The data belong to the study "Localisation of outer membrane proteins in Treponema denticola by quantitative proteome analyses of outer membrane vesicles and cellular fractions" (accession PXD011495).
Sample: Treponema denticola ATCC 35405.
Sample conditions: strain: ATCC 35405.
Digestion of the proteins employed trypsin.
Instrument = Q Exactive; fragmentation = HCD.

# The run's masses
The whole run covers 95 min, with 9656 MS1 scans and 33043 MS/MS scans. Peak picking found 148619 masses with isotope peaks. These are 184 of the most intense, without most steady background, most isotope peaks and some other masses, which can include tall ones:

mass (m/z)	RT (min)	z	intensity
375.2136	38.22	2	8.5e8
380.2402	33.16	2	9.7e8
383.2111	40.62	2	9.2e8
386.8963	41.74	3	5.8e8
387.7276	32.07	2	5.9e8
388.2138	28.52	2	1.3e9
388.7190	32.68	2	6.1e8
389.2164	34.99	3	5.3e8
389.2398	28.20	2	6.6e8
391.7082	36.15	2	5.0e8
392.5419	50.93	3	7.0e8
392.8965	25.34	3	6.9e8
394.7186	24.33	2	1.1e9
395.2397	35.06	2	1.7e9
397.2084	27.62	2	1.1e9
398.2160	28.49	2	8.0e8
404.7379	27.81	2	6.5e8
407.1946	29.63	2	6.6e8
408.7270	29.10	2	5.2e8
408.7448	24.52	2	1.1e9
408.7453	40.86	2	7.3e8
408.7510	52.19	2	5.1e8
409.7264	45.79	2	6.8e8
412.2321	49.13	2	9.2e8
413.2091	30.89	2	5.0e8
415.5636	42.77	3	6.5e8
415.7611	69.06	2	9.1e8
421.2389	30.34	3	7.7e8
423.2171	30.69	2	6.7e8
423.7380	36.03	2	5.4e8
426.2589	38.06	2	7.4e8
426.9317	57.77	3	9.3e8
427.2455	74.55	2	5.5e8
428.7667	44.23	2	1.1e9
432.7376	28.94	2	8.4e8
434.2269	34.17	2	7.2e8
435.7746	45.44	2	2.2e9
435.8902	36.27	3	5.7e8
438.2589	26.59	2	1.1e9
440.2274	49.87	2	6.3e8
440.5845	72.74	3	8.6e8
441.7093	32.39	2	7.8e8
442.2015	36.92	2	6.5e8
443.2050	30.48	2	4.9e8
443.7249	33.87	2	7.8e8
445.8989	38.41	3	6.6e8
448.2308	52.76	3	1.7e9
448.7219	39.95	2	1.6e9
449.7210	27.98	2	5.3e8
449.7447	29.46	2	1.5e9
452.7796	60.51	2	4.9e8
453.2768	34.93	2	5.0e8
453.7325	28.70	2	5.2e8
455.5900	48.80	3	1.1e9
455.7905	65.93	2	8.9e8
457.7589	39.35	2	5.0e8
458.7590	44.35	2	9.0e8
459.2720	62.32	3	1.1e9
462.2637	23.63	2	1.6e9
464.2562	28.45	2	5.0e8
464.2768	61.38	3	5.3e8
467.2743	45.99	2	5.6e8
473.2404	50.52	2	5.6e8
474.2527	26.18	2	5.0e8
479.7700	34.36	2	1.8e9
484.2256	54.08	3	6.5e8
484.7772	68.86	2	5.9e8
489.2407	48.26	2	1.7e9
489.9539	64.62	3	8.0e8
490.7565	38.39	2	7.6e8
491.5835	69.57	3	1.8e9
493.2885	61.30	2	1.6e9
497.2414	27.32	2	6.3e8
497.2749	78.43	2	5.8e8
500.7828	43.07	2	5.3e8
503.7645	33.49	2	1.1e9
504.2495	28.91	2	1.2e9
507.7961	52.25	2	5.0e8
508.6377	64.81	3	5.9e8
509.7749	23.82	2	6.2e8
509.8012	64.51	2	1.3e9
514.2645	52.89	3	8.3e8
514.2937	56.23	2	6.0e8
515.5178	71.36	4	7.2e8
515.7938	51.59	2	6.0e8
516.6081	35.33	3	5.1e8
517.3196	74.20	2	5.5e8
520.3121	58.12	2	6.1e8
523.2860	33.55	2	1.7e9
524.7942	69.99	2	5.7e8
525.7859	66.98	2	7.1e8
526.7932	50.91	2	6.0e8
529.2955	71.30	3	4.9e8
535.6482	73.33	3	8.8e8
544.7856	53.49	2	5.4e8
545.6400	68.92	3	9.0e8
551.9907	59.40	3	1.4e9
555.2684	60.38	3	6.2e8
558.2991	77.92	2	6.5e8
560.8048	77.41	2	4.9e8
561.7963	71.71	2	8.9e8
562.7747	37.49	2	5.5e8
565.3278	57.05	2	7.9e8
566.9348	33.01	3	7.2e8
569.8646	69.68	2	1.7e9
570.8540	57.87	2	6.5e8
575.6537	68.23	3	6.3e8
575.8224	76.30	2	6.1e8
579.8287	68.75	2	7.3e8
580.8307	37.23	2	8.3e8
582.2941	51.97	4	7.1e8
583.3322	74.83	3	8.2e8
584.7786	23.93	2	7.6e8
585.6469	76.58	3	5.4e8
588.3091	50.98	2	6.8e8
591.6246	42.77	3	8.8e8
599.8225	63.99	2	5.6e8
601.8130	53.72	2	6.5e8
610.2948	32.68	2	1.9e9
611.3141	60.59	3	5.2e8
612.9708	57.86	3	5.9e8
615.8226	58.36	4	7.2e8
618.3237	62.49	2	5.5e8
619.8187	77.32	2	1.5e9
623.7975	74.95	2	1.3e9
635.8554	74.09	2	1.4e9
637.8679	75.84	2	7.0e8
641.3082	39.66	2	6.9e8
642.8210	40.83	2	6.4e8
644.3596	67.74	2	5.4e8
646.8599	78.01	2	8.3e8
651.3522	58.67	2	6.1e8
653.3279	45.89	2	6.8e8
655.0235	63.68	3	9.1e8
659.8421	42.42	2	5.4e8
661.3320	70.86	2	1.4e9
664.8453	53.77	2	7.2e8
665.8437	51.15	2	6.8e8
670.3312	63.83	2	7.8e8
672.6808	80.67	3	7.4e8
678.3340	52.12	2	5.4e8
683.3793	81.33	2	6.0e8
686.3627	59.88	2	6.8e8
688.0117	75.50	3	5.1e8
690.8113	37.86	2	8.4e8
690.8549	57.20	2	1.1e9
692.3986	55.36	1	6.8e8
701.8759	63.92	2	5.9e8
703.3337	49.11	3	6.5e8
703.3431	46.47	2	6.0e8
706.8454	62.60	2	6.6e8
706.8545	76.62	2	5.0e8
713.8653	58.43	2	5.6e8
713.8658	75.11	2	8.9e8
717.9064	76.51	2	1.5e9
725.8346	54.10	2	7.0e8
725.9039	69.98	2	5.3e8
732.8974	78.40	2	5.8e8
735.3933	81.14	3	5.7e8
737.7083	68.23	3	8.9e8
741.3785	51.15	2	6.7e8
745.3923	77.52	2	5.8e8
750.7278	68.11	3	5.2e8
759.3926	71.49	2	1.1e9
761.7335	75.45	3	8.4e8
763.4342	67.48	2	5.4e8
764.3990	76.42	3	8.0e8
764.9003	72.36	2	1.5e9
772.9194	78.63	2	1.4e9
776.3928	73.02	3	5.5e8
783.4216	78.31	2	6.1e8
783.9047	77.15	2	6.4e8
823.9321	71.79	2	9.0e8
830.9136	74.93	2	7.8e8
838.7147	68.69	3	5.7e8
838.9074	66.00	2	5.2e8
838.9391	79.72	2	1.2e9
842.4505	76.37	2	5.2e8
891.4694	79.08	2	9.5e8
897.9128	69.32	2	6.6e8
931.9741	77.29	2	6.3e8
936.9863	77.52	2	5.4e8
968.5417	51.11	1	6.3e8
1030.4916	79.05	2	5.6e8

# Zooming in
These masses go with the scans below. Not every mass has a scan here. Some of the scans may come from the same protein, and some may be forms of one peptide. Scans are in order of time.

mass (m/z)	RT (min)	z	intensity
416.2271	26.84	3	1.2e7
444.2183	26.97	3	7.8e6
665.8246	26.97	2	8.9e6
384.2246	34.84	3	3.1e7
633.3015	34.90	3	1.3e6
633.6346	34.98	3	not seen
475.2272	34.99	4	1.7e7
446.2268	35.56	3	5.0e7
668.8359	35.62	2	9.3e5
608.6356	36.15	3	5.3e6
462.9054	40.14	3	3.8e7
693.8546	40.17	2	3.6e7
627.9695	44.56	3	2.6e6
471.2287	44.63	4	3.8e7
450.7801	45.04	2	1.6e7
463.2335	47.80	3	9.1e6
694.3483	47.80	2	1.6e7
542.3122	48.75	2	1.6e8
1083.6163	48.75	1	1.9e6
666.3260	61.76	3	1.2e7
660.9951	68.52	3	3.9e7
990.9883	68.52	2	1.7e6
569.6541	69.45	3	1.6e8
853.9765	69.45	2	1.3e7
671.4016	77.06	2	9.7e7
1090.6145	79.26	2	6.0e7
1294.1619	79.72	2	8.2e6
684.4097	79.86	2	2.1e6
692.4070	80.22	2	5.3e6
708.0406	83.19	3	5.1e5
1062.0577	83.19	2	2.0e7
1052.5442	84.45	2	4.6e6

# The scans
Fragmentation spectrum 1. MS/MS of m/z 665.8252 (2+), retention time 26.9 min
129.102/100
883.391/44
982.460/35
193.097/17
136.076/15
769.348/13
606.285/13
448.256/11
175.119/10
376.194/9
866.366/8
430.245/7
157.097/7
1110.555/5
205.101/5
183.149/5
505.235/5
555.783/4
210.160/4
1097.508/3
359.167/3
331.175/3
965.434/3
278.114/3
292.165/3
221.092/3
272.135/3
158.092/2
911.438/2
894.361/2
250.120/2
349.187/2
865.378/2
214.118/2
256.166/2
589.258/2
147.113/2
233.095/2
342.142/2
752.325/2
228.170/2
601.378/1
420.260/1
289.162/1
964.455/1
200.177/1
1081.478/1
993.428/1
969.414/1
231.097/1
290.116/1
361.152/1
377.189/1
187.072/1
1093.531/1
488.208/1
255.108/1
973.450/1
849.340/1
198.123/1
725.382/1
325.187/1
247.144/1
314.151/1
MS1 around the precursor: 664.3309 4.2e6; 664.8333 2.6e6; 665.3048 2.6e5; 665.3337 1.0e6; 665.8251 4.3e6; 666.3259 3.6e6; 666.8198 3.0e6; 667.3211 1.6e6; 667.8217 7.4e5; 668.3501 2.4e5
Assignments: 136.076 (immonium Y); 158.092 (y1-NH3); 175.119 (y1); 193.097 (a2); 200.177 (KV-CO internal); 214.118 (VN internal); 221.092 (b2); 228.170 (KV internal); 231.097 (TE internal); 250.120 (NY-CO internal); 272.135 (y2-NH3); 278.114 (NY internal); 289.162 (y2); 292.165 (YK internal); 331.175 (b3-H2O); 349.187 (b3); 359.167 (y3-NH3); 376.194 (y3); 420.260 (a4); 430.245 (b4-H2O); 448.256 (b4); 488.208 (y4-NH3); 505.235 (y4); 555.783 (y9 2+); 589.258 (y5-NH3); 606.285 (y5); 752.325 (y6-NH3); 769.348 (y6); 865.378 (y7-H2O); 866.366 (y7-NH3); 883.391 (y7); 964.455 (y8-H2O); 965.434 (y8-NH3); 982.460 (y8); 1093.531 (y9-NH3); 1110.555 (y9)
Plausible peptides:
#1 GYKVNYTESNR (confidence 99%)

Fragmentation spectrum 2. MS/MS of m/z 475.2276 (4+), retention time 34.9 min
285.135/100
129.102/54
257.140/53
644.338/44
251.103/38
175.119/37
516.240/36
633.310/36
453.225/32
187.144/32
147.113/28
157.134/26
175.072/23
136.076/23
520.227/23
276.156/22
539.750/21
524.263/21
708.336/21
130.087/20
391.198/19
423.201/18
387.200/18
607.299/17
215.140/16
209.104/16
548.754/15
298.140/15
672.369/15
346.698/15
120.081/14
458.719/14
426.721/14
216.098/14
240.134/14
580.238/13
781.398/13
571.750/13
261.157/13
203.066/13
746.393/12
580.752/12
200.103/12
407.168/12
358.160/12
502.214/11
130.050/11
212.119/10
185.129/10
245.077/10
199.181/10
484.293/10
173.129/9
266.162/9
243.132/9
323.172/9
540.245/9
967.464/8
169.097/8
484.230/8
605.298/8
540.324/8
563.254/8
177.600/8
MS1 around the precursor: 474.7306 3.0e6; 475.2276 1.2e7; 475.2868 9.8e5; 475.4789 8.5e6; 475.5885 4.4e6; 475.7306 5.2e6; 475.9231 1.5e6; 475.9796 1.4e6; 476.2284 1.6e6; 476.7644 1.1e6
Assignments: 120.081 (immonium F); 175.119 (y1); 240.134 (PAA internal); 257.140 (a2); 285.135 (b2); 358.160 (LED internal); 387.200 (y3-CH4SO); 423.201 (y6 2+); 426.721 (y7-CH4SO 2+); 453.225 (b4); 458.719 (y7 2+); 516.240 (y4-CH4SO); 524.263 (b5); 548.754 (y9-CH4SO 2+); 571.750 (y9-H2O 2+); 580.238 (y4); 580.752 (y9 2+); 607.299 (b6-H2O); 644.338 (y5-CH4SO); 708.336 (y5); 781.398 (y6-CH4SO); 967.464 (y8-CH4SO)
Plausible peptides:
#1 HFPAATLEDAHKEM(ox)ER (confidence 99%)

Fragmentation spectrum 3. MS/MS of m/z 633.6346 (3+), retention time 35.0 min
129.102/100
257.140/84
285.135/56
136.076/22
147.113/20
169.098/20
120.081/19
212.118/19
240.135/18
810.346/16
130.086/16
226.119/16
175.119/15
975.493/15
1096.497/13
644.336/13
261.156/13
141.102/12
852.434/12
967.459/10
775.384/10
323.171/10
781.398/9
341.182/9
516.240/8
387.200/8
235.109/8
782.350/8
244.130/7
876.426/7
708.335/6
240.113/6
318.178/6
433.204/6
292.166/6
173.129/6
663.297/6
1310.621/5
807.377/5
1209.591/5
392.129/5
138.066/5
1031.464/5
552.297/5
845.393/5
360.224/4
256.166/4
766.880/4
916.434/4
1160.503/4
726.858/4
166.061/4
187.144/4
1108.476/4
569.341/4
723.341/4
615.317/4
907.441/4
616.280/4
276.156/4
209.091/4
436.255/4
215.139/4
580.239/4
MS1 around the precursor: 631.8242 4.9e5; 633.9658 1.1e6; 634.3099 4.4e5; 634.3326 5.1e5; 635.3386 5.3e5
Assignments: 120.081 (immonium F); 175.119 (y1); 226.119 (AAT-H2O internal); 240.135 (PAA internal); 244.130 (AAT internal); 257.140 (a2); 285.135 (b2); 341.182 (PAAT internal); 387.200 (y3-CH4SO); 516.240 (y8 2+); 580.239 (y4); 644.336 (y5-CH4SO); 708.335 (y5); 723.341 (y12 2+); 775.384 (y14-CH4SO 2+); 781.398 (y6-CH4SO); 807.377 (y14 2+); 845.393 (y6); 852.434 (y7-CH4SO); 916.434 (y7); 967.459 (y8-CH4SO); 1031.464 (y8); 1096.497 (y9-CH4SO); 1160.503 (y9); 1209.591 (y10-CH4SO)
Plausible peptides:
#1 HFPAATLEDAHKEM(ox)ER picked at isotope +1 (confidence 99%)

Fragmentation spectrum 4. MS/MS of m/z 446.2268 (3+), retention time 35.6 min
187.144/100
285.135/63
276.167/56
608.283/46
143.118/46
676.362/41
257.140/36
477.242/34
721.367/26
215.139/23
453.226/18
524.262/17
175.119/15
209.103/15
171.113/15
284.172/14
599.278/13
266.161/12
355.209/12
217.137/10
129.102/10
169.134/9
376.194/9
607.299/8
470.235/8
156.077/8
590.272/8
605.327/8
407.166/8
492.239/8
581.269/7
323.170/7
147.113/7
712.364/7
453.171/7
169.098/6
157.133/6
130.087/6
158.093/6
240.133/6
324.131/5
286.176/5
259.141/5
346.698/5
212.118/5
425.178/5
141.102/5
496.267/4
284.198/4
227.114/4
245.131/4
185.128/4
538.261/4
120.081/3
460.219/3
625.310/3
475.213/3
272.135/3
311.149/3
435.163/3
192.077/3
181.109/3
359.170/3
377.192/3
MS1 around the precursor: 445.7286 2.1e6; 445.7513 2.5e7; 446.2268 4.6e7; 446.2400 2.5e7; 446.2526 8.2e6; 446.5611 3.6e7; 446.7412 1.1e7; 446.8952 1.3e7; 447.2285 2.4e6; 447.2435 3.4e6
Against scan 2, this peptide measures about 561.22 Da lighter. Shared peaks include scan 2's b2, b4 and b5. Shifted by that mass: scan 2's y5 to 147.113 (y1 here).
Assignments: 120.081 (immonium F); 129.102 (y1-H2O); 130.087 (y1-NH3); 147.113 (y1); 227.114 (b4 2+); 240.133 (PAA internal); 257.140 (a2); 266.161 (y2-H2O); 284.172 (y2); 285.135 (b2); 286.176 (ATL internal); 324.131 (DAH internal); 355.209 (y3); 453.171 (EDAH internal); 453.226 (b4); 470.235 (y4); 496.267 (a5); 524.262 (b5); 581.269 (y5-H2O); 599.278 (y5); 607.299 (b6-H2O); 625.310 (b6); 712.364 (y6)
Plausible peptides:
#1 HFPAATLEDAHK (confidence 99%)

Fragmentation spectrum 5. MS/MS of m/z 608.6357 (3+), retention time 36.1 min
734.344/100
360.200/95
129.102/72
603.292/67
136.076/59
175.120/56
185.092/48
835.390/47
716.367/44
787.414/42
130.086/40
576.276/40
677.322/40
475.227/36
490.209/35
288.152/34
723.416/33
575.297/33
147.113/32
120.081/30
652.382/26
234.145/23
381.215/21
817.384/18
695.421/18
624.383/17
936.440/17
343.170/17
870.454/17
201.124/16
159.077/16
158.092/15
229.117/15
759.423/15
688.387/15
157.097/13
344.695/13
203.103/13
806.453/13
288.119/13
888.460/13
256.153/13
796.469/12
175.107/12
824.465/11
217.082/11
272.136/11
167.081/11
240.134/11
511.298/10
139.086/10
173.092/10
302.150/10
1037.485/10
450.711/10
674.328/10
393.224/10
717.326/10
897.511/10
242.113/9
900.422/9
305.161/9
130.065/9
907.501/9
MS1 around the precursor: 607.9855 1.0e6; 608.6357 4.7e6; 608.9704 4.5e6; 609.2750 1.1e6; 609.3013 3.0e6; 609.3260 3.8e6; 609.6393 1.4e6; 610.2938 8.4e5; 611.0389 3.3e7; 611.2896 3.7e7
Assignments: 158.092 (y1-NH3); 159.077 (TG internal); 173.092 (AT internal); 175.107 (TT-CO internal); 175.120 (y1); 185.092 (TT-H2O internal); 203.103 (TT internal); 217.082 (TD internal); 272.136 (y2-NH3); 288.119 (TDA internal); 302.150 (b5 2+); 343.170 (b3); 360.200 (y3); 475.227 (y4); 490.209 (b4); 575.297 (a5); 576.276 (y5); 603.292 (b5); 652.382 (b6-CH4SO); 677.322 (y6); 723.416 (b7-CH4SO); 734.344 (y7); 759.423 (a7); 787.414 (b7); 817.384 (y8-H2O); 824.465 (b8-CH4SO); 835.390 (y8); 870.454 (b8-H2O); 888.460 (b8); 936.440 (y9); 1037.485 (y10)
Plausible peptides:
#1 GREM(ox)ILATTTGTTDANR (confidence 99%)

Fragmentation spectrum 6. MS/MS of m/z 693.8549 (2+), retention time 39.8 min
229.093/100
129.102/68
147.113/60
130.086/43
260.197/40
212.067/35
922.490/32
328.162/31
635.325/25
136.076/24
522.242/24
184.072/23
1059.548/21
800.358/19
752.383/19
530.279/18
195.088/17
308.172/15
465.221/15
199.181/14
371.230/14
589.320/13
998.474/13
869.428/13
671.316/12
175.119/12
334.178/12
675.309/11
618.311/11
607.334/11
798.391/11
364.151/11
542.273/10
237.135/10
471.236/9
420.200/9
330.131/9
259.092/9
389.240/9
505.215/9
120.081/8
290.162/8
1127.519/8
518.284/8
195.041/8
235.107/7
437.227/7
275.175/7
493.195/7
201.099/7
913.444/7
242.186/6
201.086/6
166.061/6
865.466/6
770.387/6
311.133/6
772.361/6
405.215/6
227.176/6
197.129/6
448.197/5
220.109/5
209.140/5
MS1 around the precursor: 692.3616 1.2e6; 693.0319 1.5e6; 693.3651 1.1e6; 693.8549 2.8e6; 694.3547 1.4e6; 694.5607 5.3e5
Assignments: 129.102 (y1-H2O); 130.086 (y1-NH3); 136.076 (immonium Y); 147.113 (y1); 195.088 (HG internal); 201.086 (AE internal); 201.099 (a2); 209.140 (VH-CO internal); 212.067 (b2-NH3); 229.093 (b2); 235.107 (YA internal); 237.135 (VH internal); 242.186 (y2-H2O); 259.092 (EE internal); 260.197 (y2); 308.172 (HGI internal); 311.133 (b3-NH3); 328.162 (b3); 330.131 (AEE internal); 334.178 (GIY internal); 364.151 (YAE internal); 371.230 (y3-H2O); 389.240 (y3); 405.215 (GIYA internal); 437.227 (a4); 448.197 (b4-NH3); 465.221 (b4); 471.236 (HGIY internal); 493.195 (YAEE internal); 505.215 (b5-NH3); 518.284 (y4); 522.242 (b5); 530.279 (y9 2+); 589.320 (y5); 607.334 (a6); 635.325 (b6); 752.383 (y6); 798.391 (b7); 865.466 (y7); 869.428 (b8); 922.490 (y8); 998.474 (b9); 1059.548 (y9); 1127.519 (b10)
Plausible peptides:
#1 NNVHGIYAEELK (confidence 99%)

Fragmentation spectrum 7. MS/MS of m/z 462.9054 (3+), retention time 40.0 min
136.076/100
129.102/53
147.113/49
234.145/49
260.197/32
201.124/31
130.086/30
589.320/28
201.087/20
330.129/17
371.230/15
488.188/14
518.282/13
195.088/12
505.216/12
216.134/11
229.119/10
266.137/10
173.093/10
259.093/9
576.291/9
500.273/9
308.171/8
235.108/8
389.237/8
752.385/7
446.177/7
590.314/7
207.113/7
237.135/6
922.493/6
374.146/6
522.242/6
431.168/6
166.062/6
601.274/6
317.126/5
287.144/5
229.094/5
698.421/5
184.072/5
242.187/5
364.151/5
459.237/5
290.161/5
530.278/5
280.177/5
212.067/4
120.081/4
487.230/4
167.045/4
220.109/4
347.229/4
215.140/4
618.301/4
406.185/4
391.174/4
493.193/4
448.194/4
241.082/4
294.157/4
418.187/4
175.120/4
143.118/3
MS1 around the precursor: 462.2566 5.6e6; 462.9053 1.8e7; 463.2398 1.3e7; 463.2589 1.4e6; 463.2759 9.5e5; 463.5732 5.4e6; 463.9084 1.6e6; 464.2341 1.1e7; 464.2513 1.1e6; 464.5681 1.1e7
The same neutral mass as scan 6, at another charge and at about the same time. Recurring here: scan 6's y1, y2, y3, y4, y5, y6, y8 and y9 2+.
Assignments: 129.102 (y1-H2O); 130.086 (y1-NH3); 136.076 (immonium Y); 147.113 (y1); 173.093 (AE-CO internal); 195.088 (HG internal); 201.087 (AE internal); 207.113 (YA-CO internal); 212.067 (b2-NH3); 229.094 (b2); 235.108 (YA internal); 237.135 (VH internal); 241.082 (EE-H2O internal); 242.187 (y2-H2O); 259.093 (EE internal); 260.197 (y2); 294.157 (VHG internal); 308.171 (HGI internal); 330.129 (AEE internal); 364.151 (YAE internal); 371.230 (y3-H2O); 389.237 (y3); 448.194 (b4-NH3); 493.193 (YAEE internal); 500.273 (y4-H2O); 505.216 (b5-NH3); 518.282 (y4); 522.242 (b5); 530.278 (y9 2+); 589.320 (y5); 618.301 (b6-NH3); 752.385 (y6); 922.493 (y8)
Plausible peptides:
#1 NNVHGIYAEELK (confidence 99%)

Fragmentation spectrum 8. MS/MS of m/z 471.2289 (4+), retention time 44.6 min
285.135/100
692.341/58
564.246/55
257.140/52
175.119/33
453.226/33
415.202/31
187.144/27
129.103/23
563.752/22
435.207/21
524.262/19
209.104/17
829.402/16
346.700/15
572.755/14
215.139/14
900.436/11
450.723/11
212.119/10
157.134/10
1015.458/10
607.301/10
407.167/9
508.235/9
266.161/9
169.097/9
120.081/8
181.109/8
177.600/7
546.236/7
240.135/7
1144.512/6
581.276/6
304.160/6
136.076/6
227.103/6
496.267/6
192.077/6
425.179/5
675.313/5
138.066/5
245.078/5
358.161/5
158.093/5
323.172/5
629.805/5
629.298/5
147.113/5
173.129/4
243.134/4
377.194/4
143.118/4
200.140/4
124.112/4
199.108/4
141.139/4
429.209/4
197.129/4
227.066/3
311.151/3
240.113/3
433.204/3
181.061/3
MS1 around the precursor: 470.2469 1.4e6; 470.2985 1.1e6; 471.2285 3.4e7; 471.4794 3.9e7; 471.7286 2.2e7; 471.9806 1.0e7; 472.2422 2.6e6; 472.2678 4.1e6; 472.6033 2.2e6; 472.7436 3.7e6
Against scan 2, the neutral mass is about 15.99 Da lighter. The peaks in common include that scan's b2, b4, b5 and y1. Shifted by that mass, divided by the ion's charge: that scan's y4 to 564.246, y5 to 692.341, y6 2+ to 415.202, y7 2+ to 450.723, y9 2+ to 572.755.
Assignments: 120.081 (immonium F); 158.093 (y1-NH3); 169.097 (PA internal); 175.119 (y1); 181.109 (AH-CO internal); 187.144 (TL-CO internal); 197.129 (TL-H2O internal); 209.104 (AH internal); 215.139 (TL internal); 227.066 (ED-H2O internal); 240.135 (PAA internal); 243.134 (LE internal); 245.078 (ED internal); 257.140 (a2); 266.161 (HK internal); 285.135 (b2); 304.160 (y2); 358.161 (LED internal); 415.202 (y6 2+); 435.207 (y3); 450.723 (y7 2+); 453.226 (b4); 496.267 (a5); 508.235 (y8 2+); 524.262 (b5); 546.236 (y4-H2O); 563.752 (y9-H2O 2+); 564.246 (y4); 572.755 (y9 2+); 607.301 (b6-H2O); 629.298 (y10 2+); 629.805 (y10 2+ isotope); 675.313 (y5-NH3); 692.341 (y5); 829.402 (y6); 900.436 (y7); 1015.458 (y8); 1144.512 (y9)
Plausible peptides:
#1 HFPAATLEDAHKEMER (confidence 99%)

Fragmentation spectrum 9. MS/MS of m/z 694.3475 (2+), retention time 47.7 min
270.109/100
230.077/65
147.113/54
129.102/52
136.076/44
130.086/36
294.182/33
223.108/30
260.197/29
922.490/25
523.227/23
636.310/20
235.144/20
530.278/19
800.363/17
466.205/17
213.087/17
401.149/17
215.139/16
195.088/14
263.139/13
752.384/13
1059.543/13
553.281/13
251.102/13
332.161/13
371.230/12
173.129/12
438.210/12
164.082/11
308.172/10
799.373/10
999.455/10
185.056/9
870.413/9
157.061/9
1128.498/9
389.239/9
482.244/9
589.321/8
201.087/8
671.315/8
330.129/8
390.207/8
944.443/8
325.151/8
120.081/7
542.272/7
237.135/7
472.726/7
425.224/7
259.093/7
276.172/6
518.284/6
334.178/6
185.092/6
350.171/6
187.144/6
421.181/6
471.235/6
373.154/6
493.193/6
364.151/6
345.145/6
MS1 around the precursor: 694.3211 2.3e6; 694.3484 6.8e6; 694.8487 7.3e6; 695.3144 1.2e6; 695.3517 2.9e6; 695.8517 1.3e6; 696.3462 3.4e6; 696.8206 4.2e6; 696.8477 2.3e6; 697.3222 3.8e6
Assignments: 129.102 (y1-H2O); 130.086 (y1-NH3); 136.076 (immonium Y); 147.113 (y1); 195.088 (HG internal); 201.087 (AE internal); 230.077 (b2); 237.135 (VH internal); 259.093 (EE internal); 260.197 (y2); 308.172 (HGI internal); 330.129 (AEE internal); 334.178 (GIY internal); 364.151 (YAE internal); 371.230 (y3-H2O); 389.239 (y3); 438.210 (a4); 466.205 (b4); 471.235 (HGIY internal); 493.193 (YAEE internal); 518.284 (y4); 523.227 (b5); 530.278 (y9 2+); 589.321 (y5); 636.310 (b6); 752.384 (y6); 799.373 (b7); 870.413 (b8); 922.490 (y8); 999.455 (b9); 1059.543 (y9); 1128.498 (b10)
Plausible peptides:
#1 N(deam)NVHGIYAEELK (confidence 50%)
#2 NN(deam)VHGIYAEELK (confidence 50%)
Same sequence; the site is what is uncertain.

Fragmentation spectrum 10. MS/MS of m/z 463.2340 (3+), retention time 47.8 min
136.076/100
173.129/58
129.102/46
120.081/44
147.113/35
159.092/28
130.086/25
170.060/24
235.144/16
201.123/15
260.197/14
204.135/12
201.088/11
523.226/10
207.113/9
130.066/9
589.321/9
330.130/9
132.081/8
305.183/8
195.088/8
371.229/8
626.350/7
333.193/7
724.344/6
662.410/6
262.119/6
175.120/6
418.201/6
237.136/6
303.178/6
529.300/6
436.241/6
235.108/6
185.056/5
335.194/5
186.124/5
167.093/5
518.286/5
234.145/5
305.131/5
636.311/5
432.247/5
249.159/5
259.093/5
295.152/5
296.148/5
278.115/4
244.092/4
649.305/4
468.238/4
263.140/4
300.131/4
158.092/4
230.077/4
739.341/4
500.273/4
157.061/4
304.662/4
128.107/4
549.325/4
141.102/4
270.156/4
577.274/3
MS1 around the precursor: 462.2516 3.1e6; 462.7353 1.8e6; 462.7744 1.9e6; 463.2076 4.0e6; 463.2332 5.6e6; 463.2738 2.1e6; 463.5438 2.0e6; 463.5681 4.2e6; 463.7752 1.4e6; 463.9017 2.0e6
Compared with scan 6, the neutral mass is about 0.98 Da heavier. Recurring here: scan 6's y1, y2, y4 and y5. Moved by the same mass: scan 6's b2 to 230.077, b5 to 523.226, b6 to 636.311.
Assignments: 129.102 (y1-H2O); 130.086 (y1-NH3); 136.076 (immonium Y); 147.113 (y1); 230.077 (b2); 260.197 (y2); 262.119 (b5 2+); 330.130 (AEE internal); 371.229 (y3-H2O); 500.273 (y4-H2O); 518.286 (y4); 523.226 (b5); 589.321 (y5); 636.311 (b6)
Plausible peptides:
#1 N(deam)NVHGIYAEELK (confidence 65%)
#2 NN(deam)VHGIYAEELK (confidence 35%)
Same sequence; the site is what is uncertain.

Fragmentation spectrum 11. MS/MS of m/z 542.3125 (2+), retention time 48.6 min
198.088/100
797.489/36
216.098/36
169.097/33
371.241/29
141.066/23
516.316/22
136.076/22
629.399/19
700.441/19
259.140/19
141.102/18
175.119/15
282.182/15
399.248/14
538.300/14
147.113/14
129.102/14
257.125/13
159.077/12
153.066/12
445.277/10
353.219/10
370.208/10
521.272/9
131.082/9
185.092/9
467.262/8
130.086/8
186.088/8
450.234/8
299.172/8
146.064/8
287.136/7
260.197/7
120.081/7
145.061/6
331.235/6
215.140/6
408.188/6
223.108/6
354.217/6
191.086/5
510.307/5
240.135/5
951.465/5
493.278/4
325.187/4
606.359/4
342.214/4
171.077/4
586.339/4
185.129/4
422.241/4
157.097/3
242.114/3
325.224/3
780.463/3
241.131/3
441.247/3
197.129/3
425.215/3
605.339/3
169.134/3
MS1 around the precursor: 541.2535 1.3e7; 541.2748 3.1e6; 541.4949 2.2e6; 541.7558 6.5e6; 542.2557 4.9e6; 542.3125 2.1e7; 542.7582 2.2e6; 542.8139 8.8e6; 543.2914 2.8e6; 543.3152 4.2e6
Assignments: 129.102 (y1-H2O); 130.086 (y1-NH3); 131.082 (a2); 141.066 (b2-H2O); 141.102 (AP-CO internal); 145.061 (SG internal); 147.113 (y1); 159.077 (b2); 169.097 (AP internal); 185.129 (AI internal); 186.088 (AN internal); 198.088 (b3-H2O); 216.098 (b3); 240.135 (APA internal); 257.125 (ANA internal); 259.140 (a4); 260.197 (y2); 282.182 (PAI internal); 287.136 (b4); 299.172 (IAN internal); 331.235 (y3); 353.219 (APAI internal); 370.208 (AIAN internal); 399.248 (y8 2+); 445.277 (y4); 467.262 (PAIAN internal); 516.316 (y5); 538.300 (PAIANA internal); 629.399 (y6); 700.441 (y7); 780.463 (y8-NH3); 797.489 (y8)
Plausible peptides:
#1 ASGAPAIANALK (confidence 99%)

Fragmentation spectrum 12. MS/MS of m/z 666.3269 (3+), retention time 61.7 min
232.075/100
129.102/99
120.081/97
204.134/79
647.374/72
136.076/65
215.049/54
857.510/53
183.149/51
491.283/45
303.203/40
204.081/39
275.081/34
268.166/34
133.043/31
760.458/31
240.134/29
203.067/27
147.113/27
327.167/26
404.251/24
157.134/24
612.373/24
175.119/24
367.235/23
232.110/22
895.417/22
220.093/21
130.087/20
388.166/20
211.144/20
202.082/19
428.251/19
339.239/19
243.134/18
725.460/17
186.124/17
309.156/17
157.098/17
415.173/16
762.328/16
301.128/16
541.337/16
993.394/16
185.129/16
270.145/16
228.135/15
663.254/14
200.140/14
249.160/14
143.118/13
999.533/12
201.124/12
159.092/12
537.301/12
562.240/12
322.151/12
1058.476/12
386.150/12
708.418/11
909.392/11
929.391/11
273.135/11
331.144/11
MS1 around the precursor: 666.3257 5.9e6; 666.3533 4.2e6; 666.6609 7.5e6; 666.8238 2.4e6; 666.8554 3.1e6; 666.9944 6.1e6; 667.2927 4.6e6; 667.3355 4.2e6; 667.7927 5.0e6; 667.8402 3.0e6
Assignments: 120.081 (immonium F); 129.102 (y1-H2O); 130.087 (y1-NH3); 133.043 (immonium C(cam)); 136.076 (immonium Y); 147.113 (y1); 157.098 (GV internal); 183.149 (PL-CO internal); 186.124 (y2-H2O); 201.124 (VT internal); 204.081 (a2); 204.134 (y2); 211.144 (PL internal); 232.075 (b2); 268.166 (PLG internal); 273.135 (HY-CO internal); 301.128 (HY internal); 303.203 (y3); 331.144 (b3); 367.235 (PLGV internal); 386.150 (TM(ox)H internal); 404.251 (y4); 415.173 (HYN internal); 491.283 (y5); 562.240 (HYNF internal); 647.374 (y7); 760.458 (y8); 857.510 (y9); 929.391 (b8-CH4SO); 993.394 (b8)
Plausible peptides:
#1 AC(cam)VTM(ox)HYNFPLGVSTVGK (confidence 99%)

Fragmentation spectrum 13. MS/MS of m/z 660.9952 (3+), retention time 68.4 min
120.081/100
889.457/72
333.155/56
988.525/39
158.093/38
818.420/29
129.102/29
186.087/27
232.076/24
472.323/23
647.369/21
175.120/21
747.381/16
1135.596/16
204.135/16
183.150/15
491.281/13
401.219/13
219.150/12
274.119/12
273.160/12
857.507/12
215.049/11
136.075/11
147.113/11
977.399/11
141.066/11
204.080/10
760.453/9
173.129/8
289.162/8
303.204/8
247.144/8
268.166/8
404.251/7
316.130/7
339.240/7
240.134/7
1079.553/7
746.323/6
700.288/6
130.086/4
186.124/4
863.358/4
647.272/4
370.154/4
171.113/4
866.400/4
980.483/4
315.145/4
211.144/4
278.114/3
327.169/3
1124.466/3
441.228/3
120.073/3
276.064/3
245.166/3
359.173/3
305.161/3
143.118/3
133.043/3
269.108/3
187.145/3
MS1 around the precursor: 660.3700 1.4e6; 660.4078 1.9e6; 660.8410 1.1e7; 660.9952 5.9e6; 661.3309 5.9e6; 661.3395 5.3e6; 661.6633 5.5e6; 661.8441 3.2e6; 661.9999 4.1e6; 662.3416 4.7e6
Against scan 12, this peptide measures about 16.00 Da lighter. Recurring here: that scan's y1, y2, y3, y4, y5, y7, y8 and y9. Shifted by that mass: scan 12's b8 to 977.399.
Assignments: 120.081 (immonium F); 129.102 (y1-H2O); 130.086 (y1-NH3); 133.043 (immonium C(cam)); 136.075 (immonium Y); 147.113 (y1); 186.124 (y2-H2O); 204.080 (a2); 204.135 (y2); 232.076 (b2); 268.166 (PLG internal); 303.204 (y3); 359.173 (NFP internal); 370.154 (TMH internal); 404.251 (y4); 491.281 (y5); 647.369 (y7); 700.288 (b6); 760.453 (y8); 857.507 (y9); 863.358 (b7); 977.399 (b8); 1124.466 (b9)
Plausible peptides:
#1 AC(cam)VTMHYNFPLGVSTVGK (confidence 99%)

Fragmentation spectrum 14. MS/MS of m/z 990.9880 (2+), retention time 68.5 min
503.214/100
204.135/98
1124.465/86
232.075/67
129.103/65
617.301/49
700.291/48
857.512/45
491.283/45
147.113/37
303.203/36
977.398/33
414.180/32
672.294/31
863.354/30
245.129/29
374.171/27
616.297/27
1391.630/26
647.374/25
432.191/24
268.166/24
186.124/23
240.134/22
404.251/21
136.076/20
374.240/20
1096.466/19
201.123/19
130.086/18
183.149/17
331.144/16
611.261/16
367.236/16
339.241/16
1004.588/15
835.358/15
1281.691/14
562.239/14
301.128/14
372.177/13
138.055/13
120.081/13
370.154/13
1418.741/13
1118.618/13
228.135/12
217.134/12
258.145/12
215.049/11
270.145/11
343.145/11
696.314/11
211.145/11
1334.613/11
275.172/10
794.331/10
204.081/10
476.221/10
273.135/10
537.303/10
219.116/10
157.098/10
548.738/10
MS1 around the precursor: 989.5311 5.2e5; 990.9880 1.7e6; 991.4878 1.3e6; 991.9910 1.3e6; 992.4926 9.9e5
Same neutral mass as scan 13, in a different charge state and at about the same time. Recurring here: scan 13's b9, y1, y2, y3, y4, y5, y7 and y9.
Assignments: 120.081 (immonium F); 129.103 (y1-H2O); 130.086 (y1-NH3); 136.076 (immonium Y); 147.113 (y1); 157.098 (GV internal); 183.149 (PL-CO internal); 186.124 (y2-H2O); 201.123 (VT internal); 204.081 (a2); 204.135 (y2); 211.145 (PL internal); 217.134 (FP-CO internal); 232.075 (b2); 240.134 (TVG-H2O internal); 245.129 (FP internal); 258.145 (TVG internal); 268.166 (PLG internal); 273.135 (HY-CO internal); 301.128 (HY internal); 303.203 (y3); 331.144 (b3); 367.236 (PLGV internal); 370.154 (TMH internal); 404.251 (y4); 414.180 (b4-H2O); 432.191 (b4); 491.283 (y5); 562.239 (HYNF internal); 611.261 (b10 2+); 647.374 (y7); 672.294 (a6); 696.314 (b12 2+); 700.291 (b6); 835.358 (a7); 857.512 (y9); 863.354 (b7); 977.398 (b8); 1004.588 (y10); 1096.466 (a9); 1118.618 (y11); 1124.465 (b9); 1281.691 (y12); 1334.613 (b11); 1391.630 (b12); 1418.741 (y13)
Plausible peptides:
#1 AC(cam)VTMHYNFPLGVSTVGK (confidence 99%)

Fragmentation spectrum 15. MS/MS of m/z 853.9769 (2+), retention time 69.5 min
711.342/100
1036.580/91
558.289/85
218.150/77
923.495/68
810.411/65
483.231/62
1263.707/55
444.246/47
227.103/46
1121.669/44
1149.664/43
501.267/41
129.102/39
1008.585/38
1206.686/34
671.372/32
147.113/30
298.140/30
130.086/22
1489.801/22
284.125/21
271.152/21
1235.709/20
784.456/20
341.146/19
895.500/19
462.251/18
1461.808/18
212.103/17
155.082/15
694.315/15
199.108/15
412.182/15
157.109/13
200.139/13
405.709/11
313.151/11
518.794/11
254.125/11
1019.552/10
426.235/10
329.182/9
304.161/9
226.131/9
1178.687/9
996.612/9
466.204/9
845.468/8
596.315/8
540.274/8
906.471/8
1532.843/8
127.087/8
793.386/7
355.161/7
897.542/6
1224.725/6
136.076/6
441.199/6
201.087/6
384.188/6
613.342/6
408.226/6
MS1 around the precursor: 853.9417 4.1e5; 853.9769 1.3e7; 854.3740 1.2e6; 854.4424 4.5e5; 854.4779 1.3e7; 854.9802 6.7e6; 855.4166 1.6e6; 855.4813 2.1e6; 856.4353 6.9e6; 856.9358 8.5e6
Assignments: 127.087 (GP-CO internal); 129.102 (y1-H2O); 130.086 (y1-NH3); 147.113 (y1); 155.082 (GP internal); 199.108 (PE-CO internal); 200.139 (y2-H2O); 201.087 (EA internal); 212.103 (NP internal); 218.150 (y2); 227.103 (PE internal); 254.125 (b2-NH3); 271.152 (b2); 284.125 (GPE internal); 298.140 (PEA internal); 329.182 (y3-H2O); 341.146 (GGPE internal); 355.161 (GPEA internal); 426.235 (y4-H2O); 441.199 (PDLD internal); 444.246 (y4); 462.251 (b8 2+); 466.204 (b4-NH3); 483.231 (b4); 501.267 (y5); 518.794 (b9 2+); 540.274 (y6-H2O); 558.289 (y6); 596.315 (b5); 671.372 (y7); 694.315 (b6-NH3); 711.342 (b6); 784.456 (y8); 793.386 (b7-NH3); 810.411 (b7); 845.468 (p-NH3 2+); 895.500 (a8); 897.542 (y9); 906.471 (b8-NH3); 923.495 (b8); 996.612 (y10); 1008.585 (a9); 1019.552 (b9-NH3); 1036.580 (b9); 1121.669 (a10); 1149.664 (b10); 1178.687 (a11); 1206.686 (b11); 1224.725 (y12); 1235.709 (a12); 1263.707 (b12); 1461.808 (a14); 1489.801 (b14); 1532.843 (y15-H2O)
Plausible peptides:
#1 RNPDLDVILIGGPEAK (confidence 99%)

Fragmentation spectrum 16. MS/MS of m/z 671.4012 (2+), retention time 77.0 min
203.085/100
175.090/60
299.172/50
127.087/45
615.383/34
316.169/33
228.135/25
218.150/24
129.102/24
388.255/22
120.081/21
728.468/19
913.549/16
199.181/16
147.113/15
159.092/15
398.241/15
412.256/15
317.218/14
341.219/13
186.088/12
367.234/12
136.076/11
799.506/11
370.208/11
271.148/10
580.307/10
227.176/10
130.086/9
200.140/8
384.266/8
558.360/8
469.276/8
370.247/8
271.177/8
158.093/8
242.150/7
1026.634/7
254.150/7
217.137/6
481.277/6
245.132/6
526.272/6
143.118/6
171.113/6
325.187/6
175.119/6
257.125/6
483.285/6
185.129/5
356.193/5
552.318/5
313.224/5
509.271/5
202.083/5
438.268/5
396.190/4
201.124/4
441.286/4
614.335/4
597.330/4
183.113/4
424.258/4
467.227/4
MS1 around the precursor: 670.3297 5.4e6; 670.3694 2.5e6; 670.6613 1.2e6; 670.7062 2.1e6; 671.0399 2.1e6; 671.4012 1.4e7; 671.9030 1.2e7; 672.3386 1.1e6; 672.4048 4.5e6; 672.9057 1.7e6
Assignments: 129.102 (y1-H2O); 130.086 (y1-NH3); 143.118 (IG-CO internal); 147.113 (y1); 158.093 (NA-CO internal); 171.113 (IG internal); 175.090 (a2); 185.129 (AI internal); 186.088 (NA internal); 199.181 (LL-CO internal); 200.140 (y2-H2O); 201.124 (y2-NH3); 203.085 (b2); 217.137 (ML-CO internal); 218.150 (y2); 227.176 (LL internal); 228.135 (LN internal); 242.150 (AIG internal); 245.132 (ML internal); 299.172 (LNA internal); 316.169 (b3); 317.218 (y3); 341.219 (LLN internal); 356.193 (NAIG internal); 370.247 (y4-H2O); 388.255 (y4); 412.256 (LLNA internal); 526.272 (b5-NH3); 558.360 (y6); 614.335 (b6); 615.383 (y7); 728.468 (y8); 799.506 (y9); 913.549 (y10); 1026.634 (y11)
Plausible peptides:
#1 AMLLNAIGGIAVAK (confidence 99%)

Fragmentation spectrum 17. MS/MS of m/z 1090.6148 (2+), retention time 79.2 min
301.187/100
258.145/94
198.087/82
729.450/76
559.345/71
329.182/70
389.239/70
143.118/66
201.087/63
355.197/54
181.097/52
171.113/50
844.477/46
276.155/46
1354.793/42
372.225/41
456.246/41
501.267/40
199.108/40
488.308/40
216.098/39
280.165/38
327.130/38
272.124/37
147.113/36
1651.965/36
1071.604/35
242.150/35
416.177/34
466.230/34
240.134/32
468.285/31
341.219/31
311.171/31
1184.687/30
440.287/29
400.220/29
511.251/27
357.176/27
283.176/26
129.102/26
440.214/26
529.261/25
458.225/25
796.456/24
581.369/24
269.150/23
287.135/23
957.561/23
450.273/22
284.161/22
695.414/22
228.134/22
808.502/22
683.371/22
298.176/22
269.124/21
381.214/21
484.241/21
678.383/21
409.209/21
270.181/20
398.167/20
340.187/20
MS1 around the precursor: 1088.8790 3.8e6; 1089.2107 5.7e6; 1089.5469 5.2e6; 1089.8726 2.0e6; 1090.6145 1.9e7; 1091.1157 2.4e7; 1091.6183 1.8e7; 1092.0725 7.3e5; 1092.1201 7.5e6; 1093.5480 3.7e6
Assignments: 129.102 (y1-H2O); 147.113 (y1); 198.087 (b3-H2O); 216.098 (b3); 242.150 (GIA internal); 258.145 (y2-H2O); 270.181 (VGL internal); 276.155 (y2); 280.165 (PTV-H2O internal); 298.176 (PTV internal); 301.187 (a4); 311.171 (b4-H2O); 329.182 (b4); 341.219 (LLN internal); 355.197 (PTVG internal); 357.176 (DGIA internal); 372.225 (a5); 389.239 (y3); 400.220 (b5); 456.246 (LNID internal); 468.285 (PTVGL internal); 488.308 (y4); 501.267 (a6); 511.251 (b6-H2O); 529.261 (b6); 559.345 (y5); 581.369 (PTVGLL internal); 729.450 (y7); 844.477 (y8); 957.561 (y9); 1071.604 (y10); 1184.687 (y11); 1354.793 (y13); 1651.965 (y16)
Plausible peptides:
#1 ASGIAEPTVGLLNIDGIAVIEK (confidence 99%)

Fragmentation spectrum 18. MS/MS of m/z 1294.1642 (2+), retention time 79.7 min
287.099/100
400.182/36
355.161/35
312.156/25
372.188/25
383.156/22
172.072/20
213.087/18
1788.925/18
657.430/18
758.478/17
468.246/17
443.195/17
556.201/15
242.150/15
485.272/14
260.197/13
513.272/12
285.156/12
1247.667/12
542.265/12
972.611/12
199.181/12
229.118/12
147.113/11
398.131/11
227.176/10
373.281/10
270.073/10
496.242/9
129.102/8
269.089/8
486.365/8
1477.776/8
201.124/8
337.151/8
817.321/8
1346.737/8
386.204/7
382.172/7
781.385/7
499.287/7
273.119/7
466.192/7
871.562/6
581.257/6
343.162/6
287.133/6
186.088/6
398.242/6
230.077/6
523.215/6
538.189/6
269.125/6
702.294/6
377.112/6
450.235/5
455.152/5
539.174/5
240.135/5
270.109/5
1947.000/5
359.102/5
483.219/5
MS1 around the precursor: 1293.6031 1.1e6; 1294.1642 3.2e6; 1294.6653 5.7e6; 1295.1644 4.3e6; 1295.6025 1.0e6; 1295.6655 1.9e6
Assignments: 129.102 (y1-H2O); 147.113 (y1); 172.072 (b2); 186.088 (QG internal); 199.181 (LL-CO internal); 201.124 (DL-CO internal); 213.087 (PD internal); 227.176 (LL internal); 229.118 (DL internal); 230.077 (ND internal); 242.150 (LQ internal); 260.197 (y2); 269.089 (b3-H2O); 269.125 (QGT-H2O internal); 270.073 (b3-NH3); 273.119 (TGN internal); 285.156 (GNL internal); 287.099 (b3); 287.133 (QGT internal); 312.156 (PDV internal); 343.162 (NDL internal); 359.102 (C(cam)DT-H2O internal); 372.188 (a4); 373.281 (y3); 377.112 (C(cam)DT internal); 382.172 (b4-H2O); 383.156 (b4-NH3); 386.204 (LTGN internal); 398.242 (GNLL internal); 400.182 (b4); 443.195 (PDVM internal); 485.272 (a5); 486.365 (y4); 496.242 (b5-NH3); 513.272 (b5); 542.265 (PDVMV internal); 657.430 (y6); 702.294 (PDVMVC(cam) internal); 758.478 (y7); 781.385 (b8-H2O); 871.562 (y8); 972.611 (y9); 1247.667 (y11); 1346.737 (y12); 1477.776 (y13); 1788.925 (y16); 1947.000 (y18)
Plausible peptides:
#1 GNDLLQGTPDVMVC(cam)DTLTGNLLIK (confidence 98%)

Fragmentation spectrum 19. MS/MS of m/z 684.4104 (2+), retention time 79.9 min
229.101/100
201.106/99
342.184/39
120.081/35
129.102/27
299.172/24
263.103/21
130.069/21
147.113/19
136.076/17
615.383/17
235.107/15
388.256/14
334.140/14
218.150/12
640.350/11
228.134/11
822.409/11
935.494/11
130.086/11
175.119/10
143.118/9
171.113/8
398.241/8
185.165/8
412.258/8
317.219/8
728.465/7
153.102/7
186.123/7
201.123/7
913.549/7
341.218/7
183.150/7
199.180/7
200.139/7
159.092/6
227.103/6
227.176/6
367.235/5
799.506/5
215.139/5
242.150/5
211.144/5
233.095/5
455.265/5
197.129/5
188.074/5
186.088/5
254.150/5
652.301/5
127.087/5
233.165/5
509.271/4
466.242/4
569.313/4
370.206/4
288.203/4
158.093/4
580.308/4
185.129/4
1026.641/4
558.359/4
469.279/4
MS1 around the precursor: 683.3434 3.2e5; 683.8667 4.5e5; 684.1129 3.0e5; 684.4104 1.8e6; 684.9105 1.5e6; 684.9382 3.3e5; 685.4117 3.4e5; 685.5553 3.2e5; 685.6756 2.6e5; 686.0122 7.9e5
Relative to scan 16, this peptide measures about 26.02 Da heavier. Shared peaks include that scan's y3, y4, y6, y7, y8, y9, y10 and y11. Shifted by that mass: that scan's b2 to 229.101, b3 to 342.184, b6 to 640.350.
Assignments: 129.102 (y1-H2O); 130.086 (y1-NH3); 143.118 (IG-CO internal); 147.113 (y1); 158.093 (NA-CO internal); 171.113 (IG internal); 185.129 (AI internal); 186.088 (NA internal); 199.180 (LL-CO internal); 200.139 (y2-H2O); 201.106 (a2); 201.123 (y2-NH3); 218.150 (y2); 227.176 (LL internal); 228.134 (LN internal); 229.101 (b2); 242.150 (AIG internal); 299.172 (LNA internal); 317.219 (y3); 341.218 (LLN internal); 342.184 (b3); 388.256 (y4); 412.258 (LLNA internal); 455.265 (b4); 558.359 (y6); 569.313 (b5); 615.383 (y7); 640.350 (b6); 728.465 (y8); 799.506 (y9); 913.549 (y10); 1026.641 (y11)
Plausible peptides:
#1 (+26)-AMLLNAIGGIAVAK (confidence 90%)

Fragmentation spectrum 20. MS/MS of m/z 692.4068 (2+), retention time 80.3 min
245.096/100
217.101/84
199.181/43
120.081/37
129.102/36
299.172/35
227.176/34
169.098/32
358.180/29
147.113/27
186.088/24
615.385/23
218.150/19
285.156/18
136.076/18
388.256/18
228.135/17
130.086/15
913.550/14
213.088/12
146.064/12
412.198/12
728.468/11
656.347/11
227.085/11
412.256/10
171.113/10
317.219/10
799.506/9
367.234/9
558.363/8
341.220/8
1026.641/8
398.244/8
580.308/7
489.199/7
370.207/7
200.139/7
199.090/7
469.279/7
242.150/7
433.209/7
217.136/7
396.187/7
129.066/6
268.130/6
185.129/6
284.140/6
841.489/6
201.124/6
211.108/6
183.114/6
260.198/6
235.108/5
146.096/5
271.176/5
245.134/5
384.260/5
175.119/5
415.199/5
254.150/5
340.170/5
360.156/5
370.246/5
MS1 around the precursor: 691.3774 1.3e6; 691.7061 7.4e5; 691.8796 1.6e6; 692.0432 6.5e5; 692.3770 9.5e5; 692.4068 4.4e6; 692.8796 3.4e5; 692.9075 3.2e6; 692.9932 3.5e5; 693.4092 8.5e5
Against scan 19, the neutral mass is about 15.99 Da heavier. Recurring here: scan 19's y3, y4, y6, y7, y8, y9, y10 and y11. Shifted by that mass: scan 19's b2 to 245.096, b3 to 358.180, b6 to 656.347.
Assignments: 129.102 (y1-H2O); 130.086 (y1-NH3); 147.113 (y1); 171.113 (IG internal); 185.129 (AI internal); 186.088 (NA internal); 199.181 (LL-CO internal); 200.139 (y2-H2O); 201.124 (y2-NH3); 217.101 (a2); 218.150 (y2); 227.085 (b2-H2O); 227.176 (LL internal); 228.135 (LN internal); 242.150 (AIG internal); 245.096 (b2); 299.172 (LNA internal); 317.219 (y3); 340.170 (b3-H2O); 341.220 (LLN internal); 358.180 (b3); 370.246 (y4-H2O); 388.256 (y4); 412.256 (LLNA internal); 558.363 (y6); 615.385 (y7); 656.347 (b6); 728.468 (y8); 799.506 (y9); 913.550 (y10); 1026.641 (y11)
Plausible peptides:
#1 (+26)-AM(ox)LLNAIGGIAVAK (confidence 85%)
#2 something else (confidence 15%)

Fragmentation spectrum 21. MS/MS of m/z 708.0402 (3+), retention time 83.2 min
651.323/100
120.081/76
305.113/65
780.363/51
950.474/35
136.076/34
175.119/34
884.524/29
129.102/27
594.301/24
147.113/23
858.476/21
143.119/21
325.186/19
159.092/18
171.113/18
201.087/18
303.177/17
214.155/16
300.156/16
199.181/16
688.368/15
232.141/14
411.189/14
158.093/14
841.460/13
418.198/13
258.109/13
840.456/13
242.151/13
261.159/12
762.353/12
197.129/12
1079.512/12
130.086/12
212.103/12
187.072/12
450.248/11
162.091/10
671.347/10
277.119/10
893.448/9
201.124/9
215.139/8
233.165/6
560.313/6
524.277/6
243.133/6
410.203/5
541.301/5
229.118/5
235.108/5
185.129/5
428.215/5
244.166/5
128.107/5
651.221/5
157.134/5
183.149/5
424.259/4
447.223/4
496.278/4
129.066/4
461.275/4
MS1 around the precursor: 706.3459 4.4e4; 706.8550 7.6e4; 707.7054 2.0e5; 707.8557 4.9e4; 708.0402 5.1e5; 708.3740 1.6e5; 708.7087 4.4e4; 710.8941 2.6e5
Assignments: 120.081 (immonium F); 129.066 (AG internal); 143.119 (LG-CO internal); 157.134 (IA-CO internal); 158.093 (y1-NH3); 171.113 (LG internal); 175.119 (y1); 185.129 (IA internal); 187.072 (AD internal); 201.087 (AE internal); 201.124 (DL-CO internal); 214.155 (a2); 215.139 (LE-CO internal); 229.118 (DL internal); 232.141 (y2); 233.165 (LF-CO internal); 235.108 (SF internal); 242.151 (b2); 243.133 (LE internal); 258.109 (AEG internal); 261.159 (LF internal); 300.156 (IAD internal); 303.177 (y3); 410.203 (b4-H2O); 411.189 (b4-NH3); 428.215 (b4); 447.223 (ADLF internal); 450.248 (y4); 524.277 (b5-NH3); 541.301 (b5); 594.301 (y6); 651.323 (y7); 671.347 (b6-NH3); 688.368 (b6); 762.353 (y8-H2O); 780.363 (y8); 840.456 (b8-H2O); 841.460 (b8-H2O isotope); 858.476 (b8); 893.448 (y9); 950.474 (y10); 1079.512 (y11)
Plausible peptides:
#1 QIADLFLGLAEGLEGGSFAGR picked at isotope +1 (confidence 99%)

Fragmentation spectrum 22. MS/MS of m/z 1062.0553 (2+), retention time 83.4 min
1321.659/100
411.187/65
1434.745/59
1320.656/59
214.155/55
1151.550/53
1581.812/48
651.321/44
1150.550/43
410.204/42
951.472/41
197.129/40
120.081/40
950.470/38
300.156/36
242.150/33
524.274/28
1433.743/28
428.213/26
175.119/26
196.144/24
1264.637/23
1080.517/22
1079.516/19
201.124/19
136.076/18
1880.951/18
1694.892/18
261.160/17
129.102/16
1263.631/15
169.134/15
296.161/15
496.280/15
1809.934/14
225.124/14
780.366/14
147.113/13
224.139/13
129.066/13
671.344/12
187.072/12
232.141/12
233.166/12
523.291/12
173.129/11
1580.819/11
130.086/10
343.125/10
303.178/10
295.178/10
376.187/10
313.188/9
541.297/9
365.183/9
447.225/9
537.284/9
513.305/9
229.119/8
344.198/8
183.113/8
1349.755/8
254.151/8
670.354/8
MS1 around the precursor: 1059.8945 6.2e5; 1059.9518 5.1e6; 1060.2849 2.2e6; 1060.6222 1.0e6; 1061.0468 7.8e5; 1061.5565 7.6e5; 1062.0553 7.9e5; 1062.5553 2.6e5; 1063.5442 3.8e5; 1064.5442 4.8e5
Assignments: 120.081 (immonium F); 129.066 (AG internal); 175.119 (y1); 187.072 (AD internal); 201.124 (DL-CO internal); 214.155 (a2); 224.139 (b2-H2O); 225.124 (b2-NH3); 229.119 (DL internal); 232.141 (y2); 233.166 (LF-CO internal); 242.150 (b2); 261.160 (LF internal); 295.178 (b3-H2O); 296.161 (b3-NH3); 300.156 (IAD internal); 303.178 (y3); 313.188 (b3); 376.187 (DLF internal); 410.204 (b4-H2O); 411.187 (b4-NH3); 428.213 (b4); 447.225 (ADLF internal); 513.305 (a5); 523.291 (b5-H2O); 524.274 (b5-NH3); 537.284 (y5); 541.297 (b5); 651.321 (y7); 670.354 (b6-H2O); 671.344 (b6-NH3); 780.366 (y8); 950.470 (y10); 951.472 (y10 isotope); 1079.516 (y11); 1080.517 (y11 isotope); 1150.550 (y12); 1151.550 (y12 isotope); 1263.631 (y13); 1264.637 (y13 isotope); 1320.656 (y14); 1321.659 (y14 isotope); 1433.743 (y15); 1434.745 (y15 isotope); 1580.819 (y16); 1581.812 (y16 isotope)
Plausible peptides:
#1 QIADLFLGLAEGLEGGSFAGR picked at isotope +2 (confidence 99%)

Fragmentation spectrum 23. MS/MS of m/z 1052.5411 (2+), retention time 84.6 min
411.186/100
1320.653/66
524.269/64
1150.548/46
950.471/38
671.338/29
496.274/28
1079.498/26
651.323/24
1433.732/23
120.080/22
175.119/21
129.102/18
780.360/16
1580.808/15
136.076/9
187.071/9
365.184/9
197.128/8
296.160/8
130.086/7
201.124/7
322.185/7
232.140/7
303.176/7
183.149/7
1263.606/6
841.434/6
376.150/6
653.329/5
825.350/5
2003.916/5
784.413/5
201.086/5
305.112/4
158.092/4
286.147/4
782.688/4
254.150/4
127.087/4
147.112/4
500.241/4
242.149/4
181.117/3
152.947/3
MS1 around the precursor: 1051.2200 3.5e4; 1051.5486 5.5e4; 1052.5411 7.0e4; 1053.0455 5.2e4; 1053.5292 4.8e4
Assignments: 120.080 (immonium F); 158.092 (y1-NH3); 175.119 (y1); 187.071 (AD internal); 197.128 (a2); 201.086 (AE internal); 232.140 (y2); 242.149 (GLA internal); 286.147 (y3-NH3); 296.160 (b3); 303.176 (y3); 411.186 (b4); 496.274 (a5); 524.269 (b5); 651.323 (y7); 653.329 (b6-H2O); 671.338 (b6); 780.360 (y8); 784.413 (b7); 841.434 (b8); 950.471 (y10); 1079.498 (y11); 1150.548 (y12); 1320.653 (y14); 1433.732 (y15); 1580.808 (y16)
Plausible peptides:
#1 (pyro)-QIADLFLGLAEGLEGGSFAGR (confidence 99%)

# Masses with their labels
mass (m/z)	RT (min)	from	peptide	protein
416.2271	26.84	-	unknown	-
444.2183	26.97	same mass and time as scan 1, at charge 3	GYKVNYTESNR	grdD
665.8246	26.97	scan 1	GYKVNYTESNR	grdD
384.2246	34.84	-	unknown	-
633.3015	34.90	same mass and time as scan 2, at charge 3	HFPAATLEDAHKEM(ox)ER	grdD
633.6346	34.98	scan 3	HFPAATLEDAHKEM(ox)ER picked at isotope +1	grdD
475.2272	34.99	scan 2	HFPAATLEDAHKEM(ox)ER	grdD
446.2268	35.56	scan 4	HFPAATLEDAHK	grdD
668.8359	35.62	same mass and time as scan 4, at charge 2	HFPAATLEDAHK	grdD
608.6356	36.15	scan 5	GREM(ox)ILATTTGTTDANR	grdD
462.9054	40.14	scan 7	NNVHGIYAEELK	grdD
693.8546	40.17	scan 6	NNVHGIYAEELK	grdD
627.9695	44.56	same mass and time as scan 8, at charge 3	HFPAATLEDAHKEMER	grdD
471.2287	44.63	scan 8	HFPAATLEDAHKEMER	grdD
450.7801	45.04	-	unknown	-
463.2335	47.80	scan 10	N(deam)NVHGIYAEELK (site uncertain)	grdD
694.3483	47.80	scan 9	N(deam)NVHGIYAEELK (site uncertain)	grdD
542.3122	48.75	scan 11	ASGAPAIANALK	grdD
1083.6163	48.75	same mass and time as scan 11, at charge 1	ASGAPAIANALK	grdD
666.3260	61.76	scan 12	AC(cam)VTM(ox)HYNFPLGVSTVGK	grdD
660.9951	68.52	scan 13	AC(cam)VTMHYNFPLGVSTVGK	grdD
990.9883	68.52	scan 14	AC(cam)VTMHYNFPLGVSTVGK	grdD
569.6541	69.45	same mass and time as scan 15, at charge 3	RNPDLDVILIGGPEAK	grdD
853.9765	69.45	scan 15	RNPDLDVILIGGPEAK	grdD
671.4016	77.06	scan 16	AMLLNAIGGIAVAK	grdD
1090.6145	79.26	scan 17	ASGIAEPTVGLLNIDGIAVIEK	grdD
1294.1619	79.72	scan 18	GNDLLQGTPDVMVC(cam)DTLTGNLLIK	grdD
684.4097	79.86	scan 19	(+26)-AMLLNAIGGIAVAK	grdD
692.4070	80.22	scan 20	(+26)-AM(ox)LLNAIGGIAVAK	grdD
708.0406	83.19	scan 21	QIADLFLGLAEGLEGGSFAGR picked at isotope +1	grdD
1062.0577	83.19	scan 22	QIADLFLGLAEGLEGGSFAGR picked at isotope +2	grdD
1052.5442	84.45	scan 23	(pyro)-QIADLFLGLAEGLEGGSFAGR	grdD

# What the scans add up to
- Scans 1, 2, 3, 4, 5, 6, 7, 8, 9, 10, 11, 12, 13, 14, 15, 16, 17, 18, 19, 20, 21, 22 and 23: 12 peptides of Glycine reductase complex protein GrdD (grdD, Q73R52). These scans cover residues 6-26, 53-68, 72-87, 96-113, 120-136, 139-174, 183-193, 202-225, 261-272 and 280-291 of its 384 residues.